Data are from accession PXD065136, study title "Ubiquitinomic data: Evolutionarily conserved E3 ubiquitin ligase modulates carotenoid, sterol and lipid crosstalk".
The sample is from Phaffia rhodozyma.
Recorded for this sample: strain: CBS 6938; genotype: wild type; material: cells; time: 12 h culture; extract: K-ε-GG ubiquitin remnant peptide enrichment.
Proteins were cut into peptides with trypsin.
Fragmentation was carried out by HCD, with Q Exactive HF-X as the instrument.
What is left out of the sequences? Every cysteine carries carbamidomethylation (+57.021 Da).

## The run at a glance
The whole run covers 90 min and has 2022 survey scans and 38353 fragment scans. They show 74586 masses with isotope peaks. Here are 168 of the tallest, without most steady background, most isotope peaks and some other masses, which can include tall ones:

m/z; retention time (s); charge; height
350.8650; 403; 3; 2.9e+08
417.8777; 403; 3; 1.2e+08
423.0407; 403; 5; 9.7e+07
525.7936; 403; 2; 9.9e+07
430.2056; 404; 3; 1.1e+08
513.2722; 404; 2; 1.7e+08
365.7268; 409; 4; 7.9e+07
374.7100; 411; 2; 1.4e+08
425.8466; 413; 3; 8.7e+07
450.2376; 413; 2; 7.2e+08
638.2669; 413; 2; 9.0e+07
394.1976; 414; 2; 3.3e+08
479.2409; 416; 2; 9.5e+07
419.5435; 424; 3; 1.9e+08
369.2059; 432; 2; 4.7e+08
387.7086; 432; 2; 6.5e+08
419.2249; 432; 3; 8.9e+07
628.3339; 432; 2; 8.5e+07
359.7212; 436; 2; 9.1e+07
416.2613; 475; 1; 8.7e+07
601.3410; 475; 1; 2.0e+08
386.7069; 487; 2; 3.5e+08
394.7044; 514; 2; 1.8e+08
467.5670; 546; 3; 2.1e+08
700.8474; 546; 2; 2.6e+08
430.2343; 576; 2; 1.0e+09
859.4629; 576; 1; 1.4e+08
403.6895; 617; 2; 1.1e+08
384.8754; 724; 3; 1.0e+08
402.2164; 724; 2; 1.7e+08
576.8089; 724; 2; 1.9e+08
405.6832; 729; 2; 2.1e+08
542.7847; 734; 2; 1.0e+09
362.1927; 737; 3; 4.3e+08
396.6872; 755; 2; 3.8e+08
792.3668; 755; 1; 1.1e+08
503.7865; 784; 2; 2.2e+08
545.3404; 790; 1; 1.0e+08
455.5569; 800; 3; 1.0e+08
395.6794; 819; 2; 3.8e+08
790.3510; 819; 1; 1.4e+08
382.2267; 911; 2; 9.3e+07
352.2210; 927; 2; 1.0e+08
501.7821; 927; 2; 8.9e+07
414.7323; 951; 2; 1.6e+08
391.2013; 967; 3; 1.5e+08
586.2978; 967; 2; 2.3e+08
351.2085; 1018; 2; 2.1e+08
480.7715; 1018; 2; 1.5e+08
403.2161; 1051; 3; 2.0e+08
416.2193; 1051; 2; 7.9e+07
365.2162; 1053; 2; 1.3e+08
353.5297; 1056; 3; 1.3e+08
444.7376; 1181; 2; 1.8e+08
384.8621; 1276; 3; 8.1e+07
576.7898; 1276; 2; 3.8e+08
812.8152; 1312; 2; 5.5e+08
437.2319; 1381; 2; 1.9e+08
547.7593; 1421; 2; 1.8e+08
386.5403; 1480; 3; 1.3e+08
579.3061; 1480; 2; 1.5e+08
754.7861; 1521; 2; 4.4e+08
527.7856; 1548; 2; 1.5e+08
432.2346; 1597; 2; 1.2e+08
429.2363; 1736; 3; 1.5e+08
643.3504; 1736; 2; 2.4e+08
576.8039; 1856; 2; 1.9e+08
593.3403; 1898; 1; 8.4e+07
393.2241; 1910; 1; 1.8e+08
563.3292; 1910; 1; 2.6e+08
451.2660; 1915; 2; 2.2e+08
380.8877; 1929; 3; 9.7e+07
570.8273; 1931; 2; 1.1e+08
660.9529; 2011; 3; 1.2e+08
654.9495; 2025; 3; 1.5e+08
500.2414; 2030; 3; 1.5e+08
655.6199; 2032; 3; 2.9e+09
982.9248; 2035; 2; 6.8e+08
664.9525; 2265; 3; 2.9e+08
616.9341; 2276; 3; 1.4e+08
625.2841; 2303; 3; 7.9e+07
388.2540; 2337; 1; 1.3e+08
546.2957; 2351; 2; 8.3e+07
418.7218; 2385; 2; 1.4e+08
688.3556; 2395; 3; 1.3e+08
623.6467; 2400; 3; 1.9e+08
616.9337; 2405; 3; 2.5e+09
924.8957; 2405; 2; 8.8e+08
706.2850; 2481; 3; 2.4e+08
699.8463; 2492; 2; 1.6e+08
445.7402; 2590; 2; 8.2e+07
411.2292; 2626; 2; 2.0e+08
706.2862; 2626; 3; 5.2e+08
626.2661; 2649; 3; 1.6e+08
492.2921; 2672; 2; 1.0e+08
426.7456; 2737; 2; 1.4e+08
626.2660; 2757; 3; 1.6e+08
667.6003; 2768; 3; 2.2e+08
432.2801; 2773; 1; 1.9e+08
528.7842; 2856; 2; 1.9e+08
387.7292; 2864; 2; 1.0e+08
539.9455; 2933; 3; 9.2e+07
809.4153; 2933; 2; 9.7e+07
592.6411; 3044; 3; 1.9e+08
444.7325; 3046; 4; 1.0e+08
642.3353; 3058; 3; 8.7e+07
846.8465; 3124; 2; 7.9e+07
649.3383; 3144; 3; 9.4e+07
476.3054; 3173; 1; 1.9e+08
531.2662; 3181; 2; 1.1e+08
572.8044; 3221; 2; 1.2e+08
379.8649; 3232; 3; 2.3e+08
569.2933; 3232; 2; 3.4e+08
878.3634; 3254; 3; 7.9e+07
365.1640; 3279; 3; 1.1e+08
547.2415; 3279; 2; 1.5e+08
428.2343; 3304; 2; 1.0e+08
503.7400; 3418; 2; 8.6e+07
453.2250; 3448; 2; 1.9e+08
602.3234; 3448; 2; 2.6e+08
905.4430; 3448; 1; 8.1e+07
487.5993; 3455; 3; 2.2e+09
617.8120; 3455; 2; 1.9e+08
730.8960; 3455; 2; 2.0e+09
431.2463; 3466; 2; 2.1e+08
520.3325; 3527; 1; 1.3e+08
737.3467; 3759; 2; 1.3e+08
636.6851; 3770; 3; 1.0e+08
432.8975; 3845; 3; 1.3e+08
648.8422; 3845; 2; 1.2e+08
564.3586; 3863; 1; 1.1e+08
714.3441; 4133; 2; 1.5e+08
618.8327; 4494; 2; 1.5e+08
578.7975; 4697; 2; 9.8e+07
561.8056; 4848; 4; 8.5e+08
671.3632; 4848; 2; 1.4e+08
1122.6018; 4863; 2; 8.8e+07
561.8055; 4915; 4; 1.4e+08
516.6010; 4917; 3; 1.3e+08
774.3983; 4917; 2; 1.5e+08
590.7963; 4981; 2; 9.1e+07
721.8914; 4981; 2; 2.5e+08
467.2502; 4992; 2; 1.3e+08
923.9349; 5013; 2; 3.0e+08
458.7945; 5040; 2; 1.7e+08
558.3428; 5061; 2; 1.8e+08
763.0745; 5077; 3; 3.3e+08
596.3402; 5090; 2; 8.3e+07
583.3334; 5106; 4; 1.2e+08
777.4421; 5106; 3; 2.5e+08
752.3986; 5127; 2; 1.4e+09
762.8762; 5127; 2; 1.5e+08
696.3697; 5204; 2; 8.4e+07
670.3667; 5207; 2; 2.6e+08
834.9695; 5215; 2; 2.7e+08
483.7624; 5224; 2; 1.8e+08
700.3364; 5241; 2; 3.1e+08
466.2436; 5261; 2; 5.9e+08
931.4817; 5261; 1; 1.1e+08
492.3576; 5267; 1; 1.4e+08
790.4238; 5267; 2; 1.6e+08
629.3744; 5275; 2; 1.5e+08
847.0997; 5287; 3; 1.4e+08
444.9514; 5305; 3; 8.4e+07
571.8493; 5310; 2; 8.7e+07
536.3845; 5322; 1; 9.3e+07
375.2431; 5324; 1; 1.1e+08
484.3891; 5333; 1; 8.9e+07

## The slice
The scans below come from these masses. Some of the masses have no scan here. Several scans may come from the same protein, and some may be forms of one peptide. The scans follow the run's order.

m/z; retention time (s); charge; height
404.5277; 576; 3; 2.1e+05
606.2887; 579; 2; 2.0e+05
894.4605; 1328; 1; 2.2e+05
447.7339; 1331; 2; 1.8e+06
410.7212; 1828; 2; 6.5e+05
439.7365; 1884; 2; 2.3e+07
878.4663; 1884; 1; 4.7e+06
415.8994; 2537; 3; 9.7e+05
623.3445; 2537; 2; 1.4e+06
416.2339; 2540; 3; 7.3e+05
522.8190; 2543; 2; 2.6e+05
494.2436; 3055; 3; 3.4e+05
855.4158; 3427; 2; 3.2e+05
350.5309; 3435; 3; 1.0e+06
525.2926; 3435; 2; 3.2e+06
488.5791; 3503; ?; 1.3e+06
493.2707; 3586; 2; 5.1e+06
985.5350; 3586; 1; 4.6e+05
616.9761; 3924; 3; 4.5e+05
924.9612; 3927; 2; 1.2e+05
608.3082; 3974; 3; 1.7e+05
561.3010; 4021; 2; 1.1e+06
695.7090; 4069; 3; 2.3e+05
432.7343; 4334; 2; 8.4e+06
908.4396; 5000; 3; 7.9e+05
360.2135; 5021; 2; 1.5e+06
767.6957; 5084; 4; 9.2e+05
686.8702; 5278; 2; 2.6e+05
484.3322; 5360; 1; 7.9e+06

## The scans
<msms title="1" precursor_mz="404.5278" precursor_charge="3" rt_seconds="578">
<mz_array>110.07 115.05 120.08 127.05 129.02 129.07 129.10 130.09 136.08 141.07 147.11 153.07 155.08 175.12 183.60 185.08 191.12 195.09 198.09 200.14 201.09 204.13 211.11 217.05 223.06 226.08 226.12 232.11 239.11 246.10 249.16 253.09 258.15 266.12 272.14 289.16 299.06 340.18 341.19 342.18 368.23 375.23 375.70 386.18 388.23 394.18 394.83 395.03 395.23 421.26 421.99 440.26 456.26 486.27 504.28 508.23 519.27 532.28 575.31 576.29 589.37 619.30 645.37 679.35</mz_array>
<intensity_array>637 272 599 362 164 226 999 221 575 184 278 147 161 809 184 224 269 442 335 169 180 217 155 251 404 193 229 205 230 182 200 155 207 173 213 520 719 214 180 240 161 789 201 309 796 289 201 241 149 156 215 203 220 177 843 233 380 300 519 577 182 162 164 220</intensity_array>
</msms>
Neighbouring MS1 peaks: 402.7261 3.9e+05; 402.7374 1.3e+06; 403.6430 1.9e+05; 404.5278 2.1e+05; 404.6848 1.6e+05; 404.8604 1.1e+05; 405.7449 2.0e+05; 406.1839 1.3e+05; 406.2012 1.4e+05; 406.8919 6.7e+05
Candidate peptides:
  GHAGANQGMVNR [0.99]
Source protein: mRNA export protein (Contains WD40 repeats) (A0A0F7SVJ9, Phaffia rhodozyma)
Marked peaks: imm. H at 110.07, y1+ at 175.12, b2+ at 195.09, b6-NH3++ at 246.10, b3+ at 266.12, y2-NH3+ at 272.14, y2+ at 289.16, y3+ at 388.23, b5+ at 394.18, b6+ at 508.23, y4+ at 519.27, y5+ at 576.29

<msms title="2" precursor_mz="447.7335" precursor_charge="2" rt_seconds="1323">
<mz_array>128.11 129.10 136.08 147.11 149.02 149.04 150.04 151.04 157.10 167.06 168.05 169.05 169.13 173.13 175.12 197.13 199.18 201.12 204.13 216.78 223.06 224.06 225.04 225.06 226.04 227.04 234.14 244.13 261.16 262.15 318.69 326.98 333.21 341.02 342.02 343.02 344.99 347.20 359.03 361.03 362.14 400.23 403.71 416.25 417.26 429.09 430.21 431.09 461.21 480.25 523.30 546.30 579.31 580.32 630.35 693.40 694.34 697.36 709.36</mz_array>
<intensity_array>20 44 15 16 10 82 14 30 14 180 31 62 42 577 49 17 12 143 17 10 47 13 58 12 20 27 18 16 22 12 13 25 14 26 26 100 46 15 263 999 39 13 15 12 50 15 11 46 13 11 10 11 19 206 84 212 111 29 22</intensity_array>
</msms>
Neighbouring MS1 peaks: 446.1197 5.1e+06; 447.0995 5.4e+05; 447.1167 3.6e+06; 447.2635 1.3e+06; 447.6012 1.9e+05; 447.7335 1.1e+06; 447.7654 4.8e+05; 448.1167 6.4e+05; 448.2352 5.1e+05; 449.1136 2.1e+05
Candidate peptides:
  TVDVM(ox)VSK [0.99]
Source protein: ATP synthase subunit d, mitochondrial (A0A0F7SM68, Phaffia rhodozyma)
Marked peaks: y1-H2O+ at 129.10, y1+ at 147.11, a2+ at 173.13, b2+ at 201.12, y2+ at 234.14, y3+ at 333.21, int. DVM(ox) at 362.14, y4-CH4SO+ at 416.25, int. VDVM(ox) at 461.21, y4+ at 480.25, y5+ at 579.31, y6-CH4SO+ at 630.35, y6+ at 694.34

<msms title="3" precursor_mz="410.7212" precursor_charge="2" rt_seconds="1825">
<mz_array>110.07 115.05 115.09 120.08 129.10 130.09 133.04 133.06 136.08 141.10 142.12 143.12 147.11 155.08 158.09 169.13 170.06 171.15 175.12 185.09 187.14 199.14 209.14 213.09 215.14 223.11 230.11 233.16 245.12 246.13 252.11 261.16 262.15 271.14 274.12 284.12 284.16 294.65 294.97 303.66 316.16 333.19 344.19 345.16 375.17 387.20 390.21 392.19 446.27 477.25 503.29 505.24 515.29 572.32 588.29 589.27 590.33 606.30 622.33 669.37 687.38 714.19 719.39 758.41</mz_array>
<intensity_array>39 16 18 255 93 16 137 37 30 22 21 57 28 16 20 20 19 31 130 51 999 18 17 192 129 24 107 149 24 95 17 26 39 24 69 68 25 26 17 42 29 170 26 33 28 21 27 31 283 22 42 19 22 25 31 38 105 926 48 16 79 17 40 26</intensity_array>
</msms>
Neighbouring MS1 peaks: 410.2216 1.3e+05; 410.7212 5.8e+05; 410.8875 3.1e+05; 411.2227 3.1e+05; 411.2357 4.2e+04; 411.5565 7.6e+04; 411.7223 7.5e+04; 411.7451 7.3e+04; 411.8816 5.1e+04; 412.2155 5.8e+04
Candidate peptides:
  TLCLASR [0.99]
Source protein: Phospholipid-transporting ATPase (A0A0F7SFT1, Phaffia rhodozyma)
Marked peaks: imm. C(cam) at 133.04, y1-NH3+ at 158.09, y1+ at 175.12, a2+ at 187.14, b2+ at 215.14, y2-NH3+ at 245.12, int. LC-CO at 246.13, y2+ at 262.15, int. LC at 274.12, y5-H2O++ at 294.65, y5++ at 303.66, y3-NH3+ at 316.16, y3+ at 333.19, int. CLA at 345.16, b3+ at 375.17, y4+ at 446.27, y5-H2O+ at 588.29, y5-NH3+ at 589.27, y5+ at 606.30, y6+ at 719.39

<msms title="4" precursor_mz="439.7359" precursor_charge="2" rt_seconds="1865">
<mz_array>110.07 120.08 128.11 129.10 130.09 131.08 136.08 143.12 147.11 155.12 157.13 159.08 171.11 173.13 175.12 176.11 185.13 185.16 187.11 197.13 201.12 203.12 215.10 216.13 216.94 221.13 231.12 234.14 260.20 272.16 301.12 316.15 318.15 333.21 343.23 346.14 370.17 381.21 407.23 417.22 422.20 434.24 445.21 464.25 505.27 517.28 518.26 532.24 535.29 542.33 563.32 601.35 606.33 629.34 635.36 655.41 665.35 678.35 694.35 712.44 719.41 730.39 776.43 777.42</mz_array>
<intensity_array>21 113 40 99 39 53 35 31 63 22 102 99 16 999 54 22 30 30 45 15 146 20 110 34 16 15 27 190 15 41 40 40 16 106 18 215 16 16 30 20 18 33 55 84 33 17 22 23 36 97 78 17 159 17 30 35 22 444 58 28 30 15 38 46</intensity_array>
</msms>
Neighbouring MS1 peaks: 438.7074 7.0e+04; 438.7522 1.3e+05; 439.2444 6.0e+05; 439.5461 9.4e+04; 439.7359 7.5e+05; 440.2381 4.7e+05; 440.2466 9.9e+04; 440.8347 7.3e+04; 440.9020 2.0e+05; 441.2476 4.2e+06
Compared with scan 2, the neutral mass is about 16.00 Da lighter. Recurring here: that scan's b2+, y1+, y2+ and y3+. Moved by the same mass: scan 2's y4+ to 464.25, y5+ to 563.32, y6+ to 678.35.
Candidate peptides:
  TVDVMVSK [0.99]
Source protein: ATP synthase subunit d, mitochondrial (A0A0F7SM68, Phaffia rhodozyma)
Marked peaks: y1-H2O+ at 129.10, y1-NH3+ at 130.09, y1+ at 147.11, a2+ at 173.13, int. VS at 187.11, b2+ at 201.12, int. VM-CO at 203.12, int. VD at 215.10, y2-H2O+ at 216.13, int. VM at 231.12, y2+ at 234.14, b3+ at 316.15, int. MVS at 318.15, y3+ at 333.21, int. DVM at 346.14, int. VMVS at 417.22, int. VDVM at 445.21, y4+ at 464.25, y5+ at 563.32, y6+ at 678.35, y7+ at 777.42

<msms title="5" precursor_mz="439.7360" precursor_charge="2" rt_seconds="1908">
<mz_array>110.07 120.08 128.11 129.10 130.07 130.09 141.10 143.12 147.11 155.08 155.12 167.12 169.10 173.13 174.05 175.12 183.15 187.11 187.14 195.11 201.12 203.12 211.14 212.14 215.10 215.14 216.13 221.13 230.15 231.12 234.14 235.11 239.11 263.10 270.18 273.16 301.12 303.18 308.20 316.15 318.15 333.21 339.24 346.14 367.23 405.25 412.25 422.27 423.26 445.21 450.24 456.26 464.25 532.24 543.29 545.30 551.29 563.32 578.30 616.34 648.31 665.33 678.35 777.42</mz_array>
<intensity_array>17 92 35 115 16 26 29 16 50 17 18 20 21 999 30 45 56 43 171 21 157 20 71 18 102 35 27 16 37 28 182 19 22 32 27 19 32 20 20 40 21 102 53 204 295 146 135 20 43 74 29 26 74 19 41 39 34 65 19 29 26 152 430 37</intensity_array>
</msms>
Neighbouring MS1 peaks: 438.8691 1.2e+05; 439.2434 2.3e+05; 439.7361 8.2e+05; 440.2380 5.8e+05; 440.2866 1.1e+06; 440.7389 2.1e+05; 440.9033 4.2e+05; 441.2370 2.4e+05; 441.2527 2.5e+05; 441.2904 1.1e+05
The same precursor as scan 4. Recurring here: that scan's b3+, y1+, y2+, y3+, y4+, y5+, y6+ and y7+.
Candidate peptides:
  TVDVMVSK [0.99]
Source protein: ATP synthase subunit d, mitochondrial (A0A0F7SM68, Phaffia rhodozyma)
Marked peaks: y1-H2O+ at 129.10, y1-NH3+ at 130.09, y1+ at 147.11, int. VS-H2O at 169.10, a2+ at 173.13, int. VS at 187.11, b2+ at 201.12, int. VM-CO at 203.12, int. VD at 215.10, y2-H2O+ at 216.13, int. VM at 231.12, y2+ at 234.14, b3+ at 316.15, int. MVS at 318.15, y3+ at 333.21, int. DVM at 346.14, int. VDVM at 445.21, y4+ at 464.25, y5+ at 563.32, y6+ at 678.35, y7+ at 777.42

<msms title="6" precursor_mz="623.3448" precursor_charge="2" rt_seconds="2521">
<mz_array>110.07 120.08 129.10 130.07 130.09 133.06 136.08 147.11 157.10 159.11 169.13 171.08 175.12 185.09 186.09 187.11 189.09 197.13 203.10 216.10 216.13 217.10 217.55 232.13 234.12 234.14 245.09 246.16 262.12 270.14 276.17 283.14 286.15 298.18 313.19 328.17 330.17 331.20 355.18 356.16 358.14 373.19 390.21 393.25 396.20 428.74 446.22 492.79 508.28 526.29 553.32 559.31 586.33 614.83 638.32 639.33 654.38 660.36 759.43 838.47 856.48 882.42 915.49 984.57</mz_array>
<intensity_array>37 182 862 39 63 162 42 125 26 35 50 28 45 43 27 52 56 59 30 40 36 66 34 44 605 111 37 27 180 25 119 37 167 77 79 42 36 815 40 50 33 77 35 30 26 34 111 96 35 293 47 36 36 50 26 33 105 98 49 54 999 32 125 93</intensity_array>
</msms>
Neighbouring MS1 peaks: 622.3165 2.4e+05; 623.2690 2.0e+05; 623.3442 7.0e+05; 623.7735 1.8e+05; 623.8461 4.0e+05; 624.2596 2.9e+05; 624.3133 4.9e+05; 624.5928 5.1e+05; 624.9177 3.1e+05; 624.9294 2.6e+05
Candidate peptides:
  NFKPVTIDPSK [0.99]
Source protein: ATP synthase subunit d, mitochondrial (A0A0F7SM68, Phaffia rhodozyma)
Marked peaks: imm. F at 120.08, y1-H2O+ at 129.10, y1-NH3+ at 130.09, y1+ at 147.11, int. PS-CO at 157.10, int. PV-CO at 169.13, int. PS at 185.09, int. PV at 197.13, y2-H2O+ at 216.13, a2+ at 234.12, y2+ at 234.14, b2-NH3+ at 245.09, b2+ at 262.12, int. FK at 276.17, int. PVT at 298.18, y3-H2O+ at 313.19, int. TID at 330.17, y3+ at 331.20, b3-NH3+ at 373.19, b3+ at 390.21, y8++ at 428.74, y4+ at 446.22, y9++ at 492.79, int. PVTID at 526.29, y5+ at 559.31, b5+ at 586.33, parent-NH3++ at 614.83, y6+ at 660.36, y7+ at 759.43, y8-H2O+ at 838.47, y8+ at 856.48, b8+ at 915.49, y9+ at 984.57

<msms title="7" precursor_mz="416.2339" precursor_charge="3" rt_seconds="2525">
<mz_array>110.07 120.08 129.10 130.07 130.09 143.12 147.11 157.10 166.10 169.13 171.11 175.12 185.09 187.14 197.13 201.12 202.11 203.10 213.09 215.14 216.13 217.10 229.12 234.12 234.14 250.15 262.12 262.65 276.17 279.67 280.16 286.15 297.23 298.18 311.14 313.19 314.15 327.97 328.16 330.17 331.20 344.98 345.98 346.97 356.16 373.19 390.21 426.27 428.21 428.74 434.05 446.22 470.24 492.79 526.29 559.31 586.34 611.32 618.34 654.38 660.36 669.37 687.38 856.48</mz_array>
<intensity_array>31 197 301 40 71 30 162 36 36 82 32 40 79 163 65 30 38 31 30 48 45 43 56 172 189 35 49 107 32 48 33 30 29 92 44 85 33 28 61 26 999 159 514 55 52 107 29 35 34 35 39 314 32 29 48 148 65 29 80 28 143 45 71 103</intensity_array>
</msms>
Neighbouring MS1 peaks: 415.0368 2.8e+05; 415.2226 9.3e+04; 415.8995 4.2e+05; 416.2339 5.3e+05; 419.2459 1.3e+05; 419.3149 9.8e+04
Candidate peptides:
  NFKPVTIDPSK picked at isotope +1 [0.99]
Source protein: ATP synthase subunit d, mitochondrial (A0A0F7SM68, Phaffia rhodozyma)
Marked peaks: imm. F at 120.08, y1-H2O+ at 129.10, y1-NH3+ at 130.09, y1+ at 147.11, y3-H2O++ at 157.10, y3++ at 166.10, int. PV-CO at 169.13, int. PS at 185.09, int. TI-CO at 187.14, int. PV at 197.13, int. VT at 201.12, int. DP at 213.09, int. TI at 215.14, y2-H2O+ at 216.13, int. ID at 229.12, a2+ at 234.12, y2+ at 234.14, b2+ at 262.12, int. FK at 276.17, int. PVT-H2O at 280.16, int. PVT at 298.18, y3-H2O+ at 313.19, int. TID at 330.17, y3+ at 331.20, b3-NH3+ at 373.19, b3+ at 390.21, int. KPVT at 426.27, y4-H2O+ at 428.21, y8++ at 428.74, y4+ at 446.22, b4-NH3+ at 470.24, y9++ at 492.79, int. PVTID at 526.29, y5+ at 559.31, b5+ at 586.34, y6+ at 660.36, b6-H2O+ at 669.37, b6+ at 687.38, y8+ at 856.48

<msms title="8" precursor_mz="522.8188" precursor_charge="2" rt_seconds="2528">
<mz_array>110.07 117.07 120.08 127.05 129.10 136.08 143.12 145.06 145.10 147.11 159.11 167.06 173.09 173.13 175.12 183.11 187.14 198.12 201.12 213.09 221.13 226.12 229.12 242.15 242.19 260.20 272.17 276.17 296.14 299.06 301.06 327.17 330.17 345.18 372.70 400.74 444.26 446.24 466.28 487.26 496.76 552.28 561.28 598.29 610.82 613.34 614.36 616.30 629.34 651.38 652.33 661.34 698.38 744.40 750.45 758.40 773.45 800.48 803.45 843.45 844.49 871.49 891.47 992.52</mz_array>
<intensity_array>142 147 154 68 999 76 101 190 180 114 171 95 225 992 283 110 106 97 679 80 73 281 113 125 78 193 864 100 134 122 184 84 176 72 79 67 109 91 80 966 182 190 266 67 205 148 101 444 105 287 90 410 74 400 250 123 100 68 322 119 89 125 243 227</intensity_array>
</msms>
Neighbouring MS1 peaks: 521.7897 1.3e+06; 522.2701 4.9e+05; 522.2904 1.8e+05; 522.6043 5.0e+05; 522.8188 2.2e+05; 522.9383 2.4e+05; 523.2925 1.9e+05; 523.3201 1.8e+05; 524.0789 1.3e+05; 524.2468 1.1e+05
Candidate peptides:
  IKSELVDLK [0.45]
Source protein: ATP synthase subunit d, mitochondrial (A0A0F7SM68, Phaffia rhodozyma), if the peptide is right
Marked peaks: y1-H2O+ at 129.10, y1+ at 147.11, b2+ at 242.19, y2+ at 260.20, y8++ at 466.28, y7+ at 803.45
Likely co-fragmented peptide: GSVTVETFKEPSQR (3+), giving b2+ at 145.06, y1+ at 175.12, b4+ at 345.18, y4+ at 487.26, y5+ at 616.30, y6+ at 744.40, y7+ at 891.47, y8+ at 992.52

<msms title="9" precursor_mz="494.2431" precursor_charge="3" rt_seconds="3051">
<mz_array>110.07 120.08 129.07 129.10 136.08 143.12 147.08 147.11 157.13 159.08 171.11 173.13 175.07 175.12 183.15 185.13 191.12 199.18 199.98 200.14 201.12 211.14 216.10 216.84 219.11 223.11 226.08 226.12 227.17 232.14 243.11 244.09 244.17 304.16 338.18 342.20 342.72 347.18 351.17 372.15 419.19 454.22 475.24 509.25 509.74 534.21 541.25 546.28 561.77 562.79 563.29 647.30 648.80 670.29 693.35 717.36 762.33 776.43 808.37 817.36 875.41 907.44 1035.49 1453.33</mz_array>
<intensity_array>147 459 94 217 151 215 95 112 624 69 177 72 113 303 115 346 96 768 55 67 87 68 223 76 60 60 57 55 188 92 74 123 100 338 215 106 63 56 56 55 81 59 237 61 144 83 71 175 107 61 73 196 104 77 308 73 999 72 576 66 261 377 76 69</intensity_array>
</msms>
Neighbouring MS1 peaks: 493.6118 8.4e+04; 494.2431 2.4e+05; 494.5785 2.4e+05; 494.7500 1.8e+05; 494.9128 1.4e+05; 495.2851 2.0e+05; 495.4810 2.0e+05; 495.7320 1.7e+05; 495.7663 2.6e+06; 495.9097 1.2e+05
Candidate peptides:
  LASSSQVDFAHYR [0.99]
Source protein: ATP synthase subunit d, mitochondrial (A0A0F7SM68, Phaffia rhodozyma)
Marked peaks: imm. H at 110.07, imm. F at 120.08, imm. Y at 136.08, int. SS-CO at 147.08, a2+ at 157.13, int. AS at 159.08, int. SS at 175.07, y1+ at 175.12, b2+ at 185.13, int. FA-CO at 191.12, int. SQ at 216.10, int. FA at 219.11, a3+ at 244.17, y2+ at 338.18, y5++ at 347.18, y7++ at 454.22, y3+ at 475.24, y8-H2O++ at 509.25, y8-NH3++ at 509.74, y4+ at 546.28, y9++ at 561.77, y11++ at 648.80, y5+ at 693.35, y6+ at 808.37, y7+ at 907.44, y8+ at 1035.49

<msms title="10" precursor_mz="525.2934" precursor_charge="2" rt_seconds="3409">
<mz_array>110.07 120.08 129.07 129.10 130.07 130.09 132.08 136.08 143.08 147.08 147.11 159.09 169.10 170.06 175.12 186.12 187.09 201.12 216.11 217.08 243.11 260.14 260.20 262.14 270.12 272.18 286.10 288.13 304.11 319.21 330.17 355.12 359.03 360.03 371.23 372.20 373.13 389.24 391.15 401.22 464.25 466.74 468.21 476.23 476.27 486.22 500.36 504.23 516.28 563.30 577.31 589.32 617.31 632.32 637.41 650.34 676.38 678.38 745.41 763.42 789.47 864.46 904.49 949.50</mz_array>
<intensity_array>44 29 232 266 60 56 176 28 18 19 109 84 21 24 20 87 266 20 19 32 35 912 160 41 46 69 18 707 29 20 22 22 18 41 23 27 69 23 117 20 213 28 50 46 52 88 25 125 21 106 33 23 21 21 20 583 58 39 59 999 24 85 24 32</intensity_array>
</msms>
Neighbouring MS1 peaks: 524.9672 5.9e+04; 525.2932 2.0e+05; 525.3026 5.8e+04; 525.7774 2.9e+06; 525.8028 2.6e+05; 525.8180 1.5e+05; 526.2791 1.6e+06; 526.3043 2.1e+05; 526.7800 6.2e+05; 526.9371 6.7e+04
Candidate peptides:
  GKWTIPGYK [0.90]
Source protein: ATP synthase subunit d, mitochondrial (A0A0F7SM68, Phaffia rhodozyma)
Marked peaks: y1-H2O+ at 129.10, y1-NH3+ at 130.09, imm. Y at 136.08, y1+ at 147.11, imm. W at 159.09, b2-NH3+ at 169.10, b2+ at 186.12, b3+ at 372.20, y4+ at 464.25, parent-H2O++ at 516.28, y6+ at 678.38, y7+ at 864.46
Likely co-fragmented peptide: TWISSSEIK (2+), giving y2+ at 260.20, b2+ at 288.13, y3+ at 389.24, b3+ at 401.22, y4+ at 476.27, y5+ at 563.30, y6+ at 650.34, y7+ at 763.42, y8+ at 949.50

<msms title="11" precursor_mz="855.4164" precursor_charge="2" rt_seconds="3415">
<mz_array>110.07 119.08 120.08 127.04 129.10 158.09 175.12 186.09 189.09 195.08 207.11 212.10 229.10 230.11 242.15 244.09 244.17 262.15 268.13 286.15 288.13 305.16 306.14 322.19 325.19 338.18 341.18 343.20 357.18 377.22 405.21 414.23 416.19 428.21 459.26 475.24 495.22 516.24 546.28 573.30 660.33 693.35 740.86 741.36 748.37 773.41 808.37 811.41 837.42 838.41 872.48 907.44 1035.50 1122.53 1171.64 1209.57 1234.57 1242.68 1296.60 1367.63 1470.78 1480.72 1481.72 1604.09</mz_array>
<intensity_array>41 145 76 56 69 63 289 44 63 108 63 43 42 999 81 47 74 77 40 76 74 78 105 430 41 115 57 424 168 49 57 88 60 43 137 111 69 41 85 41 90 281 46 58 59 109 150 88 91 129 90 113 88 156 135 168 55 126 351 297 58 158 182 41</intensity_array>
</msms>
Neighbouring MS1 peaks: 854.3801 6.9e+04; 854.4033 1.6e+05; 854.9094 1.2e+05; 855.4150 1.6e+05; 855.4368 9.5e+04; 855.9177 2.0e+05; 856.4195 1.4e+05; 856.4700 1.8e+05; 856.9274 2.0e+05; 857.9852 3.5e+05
Compared with scan 9, the neutral mass is about 229.11 Da heavier. Recurring here: scan 9's y1+, y2+, y3+, y4+, y5+, y6+, y7+ and y8+. Moved by the same mass: scan 9's b2+ to 414.23 (b4+ here).
Candidate peptides:
  TQLASSSQVDFAHYR [0.99]
Source protein: ATP synthase subunit d, mitochondrial (A0A0F7SM68, Phaffia rhodozyma)
Marked peaks: imm. H at 110.07, imm. F at 120.08, y1-NH3+ at 158.09, y1+ at 175.12, b2-H2O+ at 212.10, b2+ at 230.11, int. QL at 242.15, b3-H2O+ at 325.19, y2+ at 338.18, b3+ at 343.20, b4+ at 414.23, y3+ at 475.24, y4+ at 546.28, y5+ at 693.35, y13++ at 740.86, y13++ iso1 at 741.36, y6+ at 808.37, y7+ at 907.44, y8+ at 1035.50, y9+ at 1122.53, y10+ at 1209.57, y11+ at 1296.60, y12+ at 1367.63, y13+ at 1480.72, y13+ iso1 at 1481.72

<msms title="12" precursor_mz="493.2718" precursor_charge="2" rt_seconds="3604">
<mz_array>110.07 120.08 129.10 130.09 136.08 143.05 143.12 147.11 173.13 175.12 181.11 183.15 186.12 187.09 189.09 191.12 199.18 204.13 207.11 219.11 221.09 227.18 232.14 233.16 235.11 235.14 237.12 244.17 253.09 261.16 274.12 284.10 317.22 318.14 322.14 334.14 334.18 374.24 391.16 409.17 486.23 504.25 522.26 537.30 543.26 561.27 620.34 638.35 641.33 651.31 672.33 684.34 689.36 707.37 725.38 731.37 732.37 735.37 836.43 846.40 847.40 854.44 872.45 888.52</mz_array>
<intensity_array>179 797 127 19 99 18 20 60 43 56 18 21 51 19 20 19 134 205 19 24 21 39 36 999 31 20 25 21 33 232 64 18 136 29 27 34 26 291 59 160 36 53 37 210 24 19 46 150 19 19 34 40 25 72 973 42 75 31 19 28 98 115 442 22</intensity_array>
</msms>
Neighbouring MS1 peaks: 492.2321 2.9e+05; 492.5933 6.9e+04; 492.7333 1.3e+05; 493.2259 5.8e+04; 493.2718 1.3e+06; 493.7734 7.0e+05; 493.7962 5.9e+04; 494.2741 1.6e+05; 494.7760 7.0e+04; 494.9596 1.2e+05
Candidate peptides:
  IFSTYGLGK [0.99]
Source protein: ATP synthase subunit d, mitochondrial (A0A0F7SM68, Phaffia rhodozyma)
Marked peaks: imm. F at 120.08, y1-H2O+ at 129.10, y1-NH3+ at 130.09, imm. Y at 136.08, y1+ at 147.11, y2-H2O+ at 186.12, int. ST at 189.09, y2+ at 204.13, int. FS-CO at 207.11, int. YG at 221.09, a2+ at 233.16, int. FS at 235.11, b2+ at 261.16, y3+ at 317.22, int. TYG at 322.14, int. YGL at 334.18, y4+ at 374.24, int. STYG at 409.17, y5+ at 537.30, y6-H2O+ at 620.34, y6+ at 638.35, b6-H2O+ at 651.31, y7-H2O+ at 707.37, y7+ at 725.38, y8-H2O+ at 854.44, y8+ at 872.45

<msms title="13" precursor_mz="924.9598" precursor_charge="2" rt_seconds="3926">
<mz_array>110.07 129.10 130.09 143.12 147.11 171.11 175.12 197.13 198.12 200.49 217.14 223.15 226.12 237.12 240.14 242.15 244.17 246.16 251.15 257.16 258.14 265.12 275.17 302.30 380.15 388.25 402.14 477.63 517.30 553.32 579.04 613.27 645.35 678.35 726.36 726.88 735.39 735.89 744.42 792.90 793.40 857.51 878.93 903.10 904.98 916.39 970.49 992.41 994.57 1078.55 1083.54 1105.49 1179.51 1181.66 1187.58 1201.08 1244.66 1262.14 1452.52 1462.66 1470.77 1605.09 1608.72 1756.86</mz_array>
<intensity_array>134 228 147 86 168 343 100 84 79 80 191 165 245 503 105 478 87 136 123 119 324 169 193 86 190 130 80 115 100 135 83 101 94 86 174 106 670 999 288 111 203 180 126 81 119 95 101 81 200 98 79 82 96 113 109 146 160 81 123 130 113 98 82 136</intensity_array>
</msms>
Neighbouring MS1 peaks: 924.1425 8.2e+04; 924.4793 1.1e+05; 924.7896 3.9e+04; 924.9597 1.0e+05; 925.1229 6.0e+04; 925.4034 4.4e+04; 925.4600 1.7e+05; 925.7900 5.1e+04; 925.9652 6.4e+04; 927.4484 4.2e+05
Candidate peptides:
  TYDPQSYHIVQEIQK [0.99]
Source protein: Phospholipid-transporting ATPase (A0A0F7SFT1, Phaffia rhodozyma)
Marked peaks: imm. H at 110.07, y1-H2O+ at 129.10, y1-NH3+ at 130.09, y1+ at 147.11, a2+ at 237.12, y2-H2O+ at 257.16, y2-NH3+ at 258.14, b2+ at 265.12, y2+ at 275.17, b3+ at 380.15, y3+ at 388.25, y4+ at 517.30, int. PQSYH at 613.27, y5+ at 645.35, y11-NH3++ at 678.35, int. PQSYHI at 726.36, y12-NH3++ at 726.88, y12++ at 735.39, y12++ iso1 at 735.89, y6+ at 744.42, y13++ at 792.90, y13++ iso1 at 793.40, y7+ at 857.51, b8+ at 992.41, y8+ at 994.57, b9+ at 1105.49, y10+ at 1244.66

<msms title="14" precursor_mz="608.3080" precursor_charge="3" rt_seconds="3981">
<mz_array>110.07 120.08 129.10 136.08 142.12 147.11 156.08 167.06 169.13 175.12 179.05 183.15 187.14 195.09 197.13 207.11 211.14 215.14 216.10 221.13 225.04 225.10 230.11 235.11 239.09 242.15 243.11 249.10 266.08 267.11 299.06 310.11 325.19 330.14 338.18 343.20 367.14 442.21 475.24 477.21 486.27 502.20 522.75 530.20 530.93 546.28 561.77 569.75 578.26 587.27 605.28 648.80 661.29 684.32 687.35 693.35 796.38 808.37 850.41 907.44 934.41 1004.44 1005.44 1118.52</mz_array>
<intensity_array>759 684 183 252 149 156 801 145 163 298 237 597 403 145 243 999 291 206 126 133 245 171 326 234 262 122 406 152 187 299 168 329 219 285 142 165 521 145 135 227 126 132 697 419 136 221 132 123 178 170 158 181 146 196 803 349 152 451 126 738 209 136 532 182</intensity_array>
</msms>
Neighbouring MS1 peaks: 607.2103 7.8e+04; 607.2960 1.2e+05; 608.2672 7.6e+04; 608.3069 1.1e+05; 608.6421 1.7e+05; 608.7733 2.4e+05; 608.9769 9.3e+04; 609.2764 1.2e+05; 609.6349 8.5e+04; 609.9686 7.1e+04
Compared with scan 11, this peptide measures about 113.08 Da heavier. Shared peaks include scan 11's y1+, y2+, y3+, y4+, y5+, y6+ and y7+. Shifted by that mass: that scan's b2+ to 343.20 (b3+ here).
Candidate peptides:
  LTQLASSSQVDFAHYR [0.99]
Source protein: ATP synthase subunit d, mitochondrial (A0A0F7SM68, Phaffia rhodozyma)
Marked peaks: imm. H at 110.07, imm. F at 120.08, imm. Y at 136.08, y1+ at 175.12, a2+ at 187.14, b2-H2O+ at 197.13, b2+ at 215.14, b3-H2O+ at 325.19, y2+ at 338.18, b3+ at 343.20, y3+ at 475.24, y4+ at 546.28, y9++ at 561.77, y10++ at 605.28, y11++ at 648.80, y12++ at 684.32, y5+ at 693.35, y14-NH3++ at 796.38, y6+ at 808.37, y7+ at 907.44

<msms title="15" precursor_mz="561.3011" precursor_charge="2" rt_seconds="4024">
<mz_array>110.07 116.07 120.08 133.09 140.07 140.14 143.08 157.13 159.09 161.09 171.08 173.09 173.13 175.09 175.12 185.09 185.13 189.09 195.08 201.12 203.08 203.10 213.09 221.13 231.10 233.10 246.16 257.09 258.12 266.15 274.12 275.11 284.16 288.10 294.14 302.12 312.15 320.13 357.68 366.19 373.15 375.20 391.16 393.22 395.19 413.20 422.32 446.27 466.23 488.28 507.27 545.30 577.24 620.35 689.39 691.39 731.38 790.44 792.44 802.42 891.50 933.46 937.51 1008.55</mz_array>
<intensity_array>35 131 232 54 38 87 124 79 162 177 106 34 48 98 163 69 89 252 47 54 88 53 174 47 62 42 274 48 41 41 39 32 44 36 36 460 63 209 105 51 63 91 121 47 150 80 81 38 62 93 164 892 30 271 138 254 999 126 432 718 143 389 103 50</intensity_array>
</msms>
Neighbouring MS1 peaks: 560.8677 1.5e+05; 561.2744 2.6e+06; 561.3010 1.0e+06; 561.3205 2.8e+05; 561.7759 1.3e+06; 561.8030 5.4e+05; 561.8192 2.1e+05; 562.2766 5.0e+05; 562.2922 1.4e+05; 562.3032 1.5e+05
Candidate peptides:
  ETVTALNAFR [0.99]
Source protein: ATP synthase subunit d, mitochondrial (A0A0F7SM68, Phaffia rhodozyma)
Marked peaks: imm. F at 120.08, y1+ at 175.12, a2+ at 203.10, b2-H2O+ at 213.09, b2+ at 231.10, b3-H2O+ at 312.15, y3+ at 393.22, b4-H2O+ at 413.20, y4+ at 507.27, y5+ at 620.35, y6+ at 691.39, y7+ at 792.44, y8+ at 891.50
Likely co-fragmented peptide: IAFTGSVITGR (2+), giving b2+ at 185.13, y4+ at 446.27, y7+ at 689.39, y8+ at 790.44, y9+ at 937.51, y10+ at 1008.55

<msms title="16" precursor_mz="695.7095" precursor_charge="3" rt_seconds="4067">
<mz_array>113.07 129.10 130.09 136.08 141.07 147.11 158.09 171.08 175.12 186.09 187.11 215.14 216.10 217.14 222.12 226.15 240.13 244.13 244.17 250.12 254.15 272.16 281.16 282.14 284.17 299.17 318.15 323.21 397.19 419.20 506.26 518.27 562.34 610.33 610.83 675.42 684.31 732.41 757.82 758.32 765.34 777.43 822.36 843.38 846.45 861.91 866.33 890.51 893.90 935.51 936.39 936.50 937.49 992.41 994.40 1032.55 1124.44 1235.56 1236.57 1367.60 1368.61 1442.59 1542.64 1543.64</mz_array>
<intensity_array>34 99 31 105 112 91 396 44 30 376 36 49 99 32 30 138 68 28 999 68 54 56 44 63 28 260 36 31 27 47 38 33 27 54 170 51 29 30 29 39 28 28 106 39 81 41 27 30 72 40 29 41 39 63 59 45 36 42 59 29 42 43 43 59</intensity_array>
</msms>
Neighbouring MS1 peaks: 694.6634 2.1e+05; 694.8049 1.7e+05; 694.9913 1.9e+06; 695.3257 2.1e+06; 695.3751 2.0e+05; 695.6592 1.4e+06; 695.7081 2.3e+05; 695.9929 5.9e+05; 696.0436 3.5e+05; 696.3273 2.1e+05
Candidate peptides:
  TNPPKPAAIYSVNTISFHK [0.90]
Source protein: mRNA export protein (Contains WD40 repeats) (A0A0F7SVJ9, Phaffia rhodozyma)
Marked peaks: y1-H2O+ at 129.10, y1-NH3+ at 130.09, imm. Y at 136.08, y1+ at 147.11, b2+ at 216.10, y2+ at 284.17, y4+ at 518.27, y6+ at 732.41, b8+ at 777.43, y7+ at 846.45, b9+ at 890.51, y17++ at 935.51, y9+ at 1032.55

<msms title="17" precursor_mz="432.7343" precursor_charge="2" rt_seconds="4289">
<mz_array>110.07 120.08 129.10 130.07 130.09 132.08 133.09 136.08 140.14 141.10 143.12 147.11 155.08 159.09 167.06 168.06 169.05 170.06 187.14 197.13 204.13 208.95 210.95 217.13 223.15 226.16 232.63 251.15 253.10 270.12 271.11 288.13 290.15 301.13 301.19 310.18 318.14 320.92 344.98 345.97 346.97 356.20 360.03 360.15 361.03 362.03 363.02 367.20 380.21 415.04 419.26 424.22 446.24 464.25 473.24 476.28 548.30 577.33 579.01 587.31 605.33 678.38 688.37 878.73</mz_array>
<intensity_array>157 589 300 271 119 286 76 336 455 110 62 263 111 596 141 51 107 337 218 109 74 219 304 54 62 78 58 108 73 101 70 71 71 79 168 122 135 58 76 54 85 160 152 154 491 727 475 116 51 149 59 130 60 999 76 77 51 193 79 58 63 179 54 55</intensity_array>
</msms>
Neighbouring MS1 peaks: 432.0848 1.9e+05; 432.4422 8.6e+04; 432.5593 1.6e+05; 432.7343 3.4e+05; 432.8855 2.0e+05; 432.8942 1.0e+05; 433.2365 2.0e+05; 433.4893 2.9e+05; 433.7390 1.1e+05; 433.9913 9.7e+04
Against scan 10, this peptide measures about 185.12 Da lighter. The peaks in common include that scan's y1+, y4+ and y6+.
Candidate peptides:
  WTIPGYK [0.99]
Source protein: ATP synthase subunit d, mitochondrial (A0A0F7SM68, Phaffia rhodozyma)
Marked peaks: y1-H2O+ at 129.10, y1-NH3+ at 130.09, imm. Y at 136.08, y1+ at 147.11, imm. W at 159.09, y4++ at 232.63, b2-H2O+ at 270.12, b2+ at 288.13, y2+ at 310.18, int. PGY at 318.14, y3+ at 367.20, parent-NH3++ at 424.22, y4-H2O+ at 446.24, y4+ at 464.25, y5+ at 577.33, y6+ at 678.38

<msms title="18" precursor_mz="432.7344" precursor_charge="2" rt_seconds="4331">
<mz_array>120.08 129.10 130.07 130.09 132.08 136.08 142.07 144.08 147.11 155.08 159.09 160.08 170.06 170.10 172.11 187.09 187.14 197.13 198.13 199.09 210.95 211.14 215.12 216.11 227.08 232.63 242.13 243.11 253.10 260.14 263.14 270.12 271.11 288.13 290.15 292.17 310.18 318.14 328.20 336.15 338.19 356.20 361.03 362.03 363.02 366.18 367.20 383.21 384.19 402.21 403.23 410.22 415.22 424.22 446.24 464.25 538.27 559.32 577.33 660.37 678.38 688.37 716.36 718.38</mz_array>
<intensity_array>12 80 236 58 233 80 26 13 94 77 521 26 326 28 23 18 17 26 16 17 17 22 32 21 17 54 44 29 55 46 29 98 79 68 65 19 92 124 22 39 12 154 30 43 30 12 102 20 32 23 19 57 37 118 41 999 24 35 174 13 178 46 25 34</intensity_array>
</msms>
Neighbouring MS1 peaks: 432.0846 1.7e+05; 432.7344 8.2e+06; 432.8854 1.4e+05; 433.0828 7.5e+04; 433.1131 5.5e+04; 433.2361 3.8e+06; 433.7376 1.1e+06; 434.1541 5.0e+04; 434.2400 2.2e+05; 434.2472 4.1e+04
Same precursor as scan 17. The peaks in common include scan 17's b2+, y1+, y2+, y3+, y4+, y4++, y5+ and y6+.
Candidate peptides:
  WTIPGYK [0.99]
Source protein: ATP synthase subunit d, mitochondrial (A0A0F7SM68, Phaffia rhodozyma)
Marked peaks: y1-H2O+ at 129.10, y1-NH3+ at 130.09, imm. Y at 136.08, y1+ at 147.11, int. PG at 155.08, imm. W at 159.09, int. IP at 211.14, y4++ at 232.63, a2+ at 260.14, b2-H2O+ at 270.12, b2+ at 288.13, y2-H2O+ at 292.17, y2+ at 310.18, int. PGY at 318.14, y3+ at 367.20, b3-H2O+ at 383.21, parent-NH3++ at 424.22, y4-H2O+ at 446.24, y4+ at 464.25, y5+ at 577.33, y6-H2O+ at 660.37, y6+ at 678.38

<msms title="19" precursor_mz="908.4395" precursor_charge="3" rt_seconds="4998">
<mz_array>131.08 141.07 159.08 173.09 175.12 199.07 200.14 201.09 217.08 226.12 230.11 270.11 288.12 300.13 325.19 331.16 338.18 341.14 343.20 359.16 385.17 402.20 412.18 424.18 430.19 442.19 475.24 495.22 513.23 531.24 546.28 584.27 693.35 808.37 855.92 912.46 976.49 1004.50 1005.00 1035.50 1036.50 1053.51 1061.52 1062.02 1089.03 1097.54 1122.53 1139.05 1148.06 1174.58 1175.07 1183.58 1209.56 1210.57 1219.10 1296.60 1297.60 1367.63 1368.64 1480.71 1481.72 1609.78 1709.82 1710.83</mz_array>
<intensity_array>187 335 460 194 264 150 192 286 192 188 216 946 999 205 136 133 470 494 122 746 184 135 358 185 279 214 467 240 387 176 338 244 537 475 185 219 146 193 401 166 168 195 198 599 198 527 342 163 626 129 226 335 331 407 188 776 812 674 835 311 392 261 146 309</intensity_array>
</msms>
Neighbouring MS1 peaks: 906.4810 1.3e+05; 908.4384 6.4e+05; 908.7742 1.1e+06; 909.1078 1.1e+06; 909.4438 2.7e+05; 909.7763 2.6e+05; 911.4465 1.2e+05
Against scan 14, the neutral mass is about 900.39 Da heavier. The peaks in common include that scan's y1+, y2+, y3+, y4+, y5+ and y6+.
Candidate peptides:
  ASEAATANGQLTQLASSSQVDFAHYR [0.99]
Source protein: ATP synthase subunit d, mitochondrial (A0A0F7SM68, Phaffia rhodozyma)
Marked peaks: a2+ at 131.08, b2-H2O+ at 141.07, b2+ at 159.08, int. AT at 173.09, y1+ at 175.12, int. SE-H2O at 199.07, int. EA at 201.09, int. SE at 217.08, int. TQ at 230.11, b3-H2O+ at 270.11, b3+ at 288.12, int. NGQ at 300.13, int. QLT-H2O at 325.19, a4+ at 331.16, y2+ at 338.18, b4-H2O+ at 341.14, int. QLT at 343.20, b4+ at 359.16, a5+ at 402.20, b5-H2O+ at 412.18, b5+ at 430.19, y3+ at 475.24, b6-H2O+ at 513.23, b6+ at 531.24, y4+ at 546.28, b7-H2O+ at 584.27, y5+ at 693.35, y6+ at 808.37, y18++ at 1004.50, y18++ iso1 at 1005.00, y8+ at 1035.50, y8+ iso1 at 1036.50, y19++ at 1061.52, y9+ at 1122.53, y21-NH3++ at 1139.05, y10+ at 1209.56, y10+ iso1 at 1210.57, y11+ at 1296.60, y11+ iso1 at 1297.60, y12+ at 1367.63, y12+ iso1 at 1368.64, y13+ at 1480.71, y13+ iso1 at 1481.72, y15+ at 1709.82

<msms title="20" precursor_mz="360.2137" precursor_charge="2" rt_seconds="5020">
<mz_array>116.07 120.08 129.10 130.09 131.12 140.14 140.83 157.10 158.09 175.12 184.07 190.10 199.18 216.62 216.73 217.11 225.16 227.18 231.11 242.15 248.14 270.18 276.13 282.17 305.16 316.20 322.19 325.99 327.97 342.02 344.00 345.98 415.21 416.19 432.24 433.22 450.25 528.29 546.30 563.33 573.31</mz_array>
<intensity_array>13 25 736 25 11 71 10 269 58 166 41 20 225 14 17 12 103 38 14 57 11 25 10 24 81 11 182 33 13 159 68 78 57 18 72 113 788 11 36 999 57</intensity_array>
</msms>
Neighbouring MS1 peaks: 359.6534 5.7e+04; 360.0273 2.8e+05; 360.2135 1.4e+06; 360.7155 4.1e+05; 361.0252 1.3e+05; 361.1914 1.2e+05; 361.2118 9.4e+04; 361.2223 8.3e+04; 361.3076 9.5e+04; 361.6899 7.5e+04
Candidate peptides: unknown

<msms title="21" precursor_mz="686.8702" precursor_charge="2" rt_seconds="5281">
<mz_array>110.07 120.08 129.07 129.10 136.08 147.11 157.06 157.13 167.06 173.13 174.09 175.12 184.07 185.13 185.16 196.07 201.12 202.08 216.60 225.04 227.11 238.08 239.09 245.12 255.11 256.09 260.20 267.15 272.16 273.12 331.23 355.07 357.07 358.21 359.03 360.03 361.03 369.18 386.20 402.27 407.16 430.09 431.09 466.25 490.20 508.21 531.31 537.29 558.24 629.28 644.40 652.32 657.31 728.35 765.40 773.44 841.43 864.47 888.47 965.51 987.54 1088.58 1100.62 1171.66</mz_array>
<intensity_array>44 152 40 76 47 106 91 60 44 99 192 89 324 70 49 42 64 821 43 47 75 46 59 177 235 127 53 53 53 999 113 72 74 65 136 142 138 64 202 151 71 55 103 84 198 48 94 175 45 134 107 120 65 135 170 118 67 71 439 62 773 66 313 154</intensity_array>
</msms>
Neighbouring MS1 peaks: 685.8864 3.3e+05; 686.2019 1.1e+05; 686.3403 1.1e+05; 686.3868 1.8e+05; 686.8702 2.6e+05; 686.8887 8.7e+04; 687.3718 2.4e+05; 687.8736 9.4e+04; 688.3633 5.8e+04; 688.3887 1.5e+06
Candidate peptides:
  NSAIVDELEAAIK [0.99]
Source protein: ATP synthase subunit d, mitochondrial (A0A0F7SM68, Phaffia rhodozyma)
Marked peaks: y1-H2O+ at 129.10, y1+ at 147.11, int. AI-CO at 157.13, a2+ at 174.09, b2-H2O+ at 184.07, int. AI at 185.13, b2+ at 202.08, a3+ at 245.12, b3-H2O+ at 255.11, b3-NH3+ at 256.09, y2+ at 260.20, int. SAI at 272.16, b3+ at 273.12, y3+ at 331.23, a4+ at 358.21, b4-NH3+ at 369.18, b4+ at 386.20, y4+ at 402.27, y5+ at 531.31, y6+ at 644.40, y7+ at 773.44, y8+ at 888.47, y9+ at 987.54, y10+ at 1100.62, y11+ at 1171.66

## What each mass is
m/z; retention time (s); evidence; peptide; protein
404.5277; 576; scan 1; GHAGANQGMVNR; mRNA export protein (Contains WD40 repeats) (A0A0F7SVJ9)
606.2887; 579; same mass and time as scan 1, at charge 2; GHAGANQGMVNR; mRNA export protein (Contains WD40 repeats) (A0A0F7SVJ9)
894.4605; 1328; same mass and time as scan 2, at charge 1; TVDVM(ox)VSK; ATP synthase subunit d, mitochondrial (A0A0F7SM68)
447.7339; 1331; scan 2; TVDVM(ox)VSK; ATP synthase subunit d, mitochondrial (A0A0F7SM68)
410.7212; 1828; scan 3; TLCLASR; Phospholipid-transporting ATPase (A0A0F7SFT1)
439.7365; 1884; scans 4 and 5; TVDVMVSK; ATP synthase subunit d, mitochondrial (A0A0F7SM68)
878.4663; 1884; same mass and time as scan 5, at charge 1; TVDVMVSK; ATP synthase subunit d, mitochondrial (A0A0F7SM68)
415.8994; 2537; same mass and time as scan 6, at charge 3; NFKPVTIDPSK; ATP synthase subunit d, mitochondrial (A0A0F7SM68)
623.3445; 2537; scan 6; NFKPVTIDPSK; ATP synthase subunit d, mitochondrial (A0A0F7SM68)
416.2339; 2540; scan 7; NFKPVTIDPSK picked at isotope +1; ATP synthase subunit d, mitochondrial (A0A0F7SM68)
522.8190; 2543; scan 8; IKSELVDLK (only a guess); ATP synthase subunit d, mitochondrial (A0A0F7SM68), if the peptide is right
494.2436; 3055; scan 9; LASSSQVDFAHYR; ATP synthase subunit d, mitochondrial (A0A0F7SM68)
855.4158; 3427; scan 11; TQLASSSQVDFAHYR; ATP synthase subunit d, mitochondrial (A0A0F7SM68)
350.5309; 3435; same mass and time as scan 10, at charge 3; GKWTIPGYK; ATP synthase subunit d, mitochondrial (A0A0F7SM68)
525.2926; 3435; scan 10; GKWTIPGYK; ATP synthase subunit d, mitochondrial (A0A0F7SM68)
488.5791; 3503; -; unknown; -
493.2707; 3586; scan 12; IFSTYGLGK; ATP synthase subunit d, mitochondrial (A0A0F7SM68)
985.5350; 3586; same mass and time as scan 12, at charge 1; IFSTYGLGK; ATP synthase subunit d, mitochondrial (A0A0F7SM68)
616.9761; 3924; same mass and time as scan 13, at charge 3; TYDPQSYHIVQEIQK; Phospholipid-transporting ATPase (A0A0F7SFT1)
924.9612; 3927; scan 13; TYDPQSYHIVQEIQK; Phospholipid-transporting ATPase (A0A0F7SFT1)
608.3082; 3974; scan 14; LTQLASSSQVDFAHYR; ATP synthase subunit d, mitochondrial (A0A0F7SM68)
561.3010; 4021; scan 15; ETVTALNAFR; ATP synthase subunit d, mitochondrial (A0A0F7SM68)
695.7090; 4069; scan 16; TNPPKPAAIYSVNTISFHK; mRNA export protein (Contains WD40 repeats) (A0A0F7SVJ9)
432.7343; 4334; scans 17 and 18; WTIPGYK; ATP synthase subunit d, mitochondrial (A0A0F7SM68)
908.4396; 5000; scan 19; ASEAATANGQLTQLASSSQVDFAHYR; ATP synthase subunit d, mitochondrial (A0A0F7SM68)
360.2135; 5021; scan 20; unknown; -
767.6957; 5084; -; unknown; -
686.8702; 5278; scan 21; NSAIVDELEAAIK; ATP synthase subunit d, mitochondrial (A0A0F7SM68)
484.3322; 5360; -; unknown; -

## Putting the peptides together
- Scans 1 and 16: 2 peptides of mRNA export protein (Contains WD40 repeats) (A0A0F7SVJ9, Phaffia rhodozyma). These scans cover residues 254-272 and 338-349 of its 1055 residues.
- Scans 2, 4, 5, 6, 7, 9, 10, 11, 12, 14, 15, 17, 18, 19 and 21: 11 peptides of ATP synthase subunit d, mitochondrial (A0A0F7SM68, Phaffia rhodozyma). These scans cover residues 14-32, 35-60, 65-88 and 149-165 of its 174 residues. Scan 8 may belong here too.
- Scans 3 and 13: 2 peptides of Phospholipid-transporting ATPase (A0A0F7SFT1, Phaffia rhodozyma). These scans cover residues 759-765 and 1230-1244 of its 1305 residues.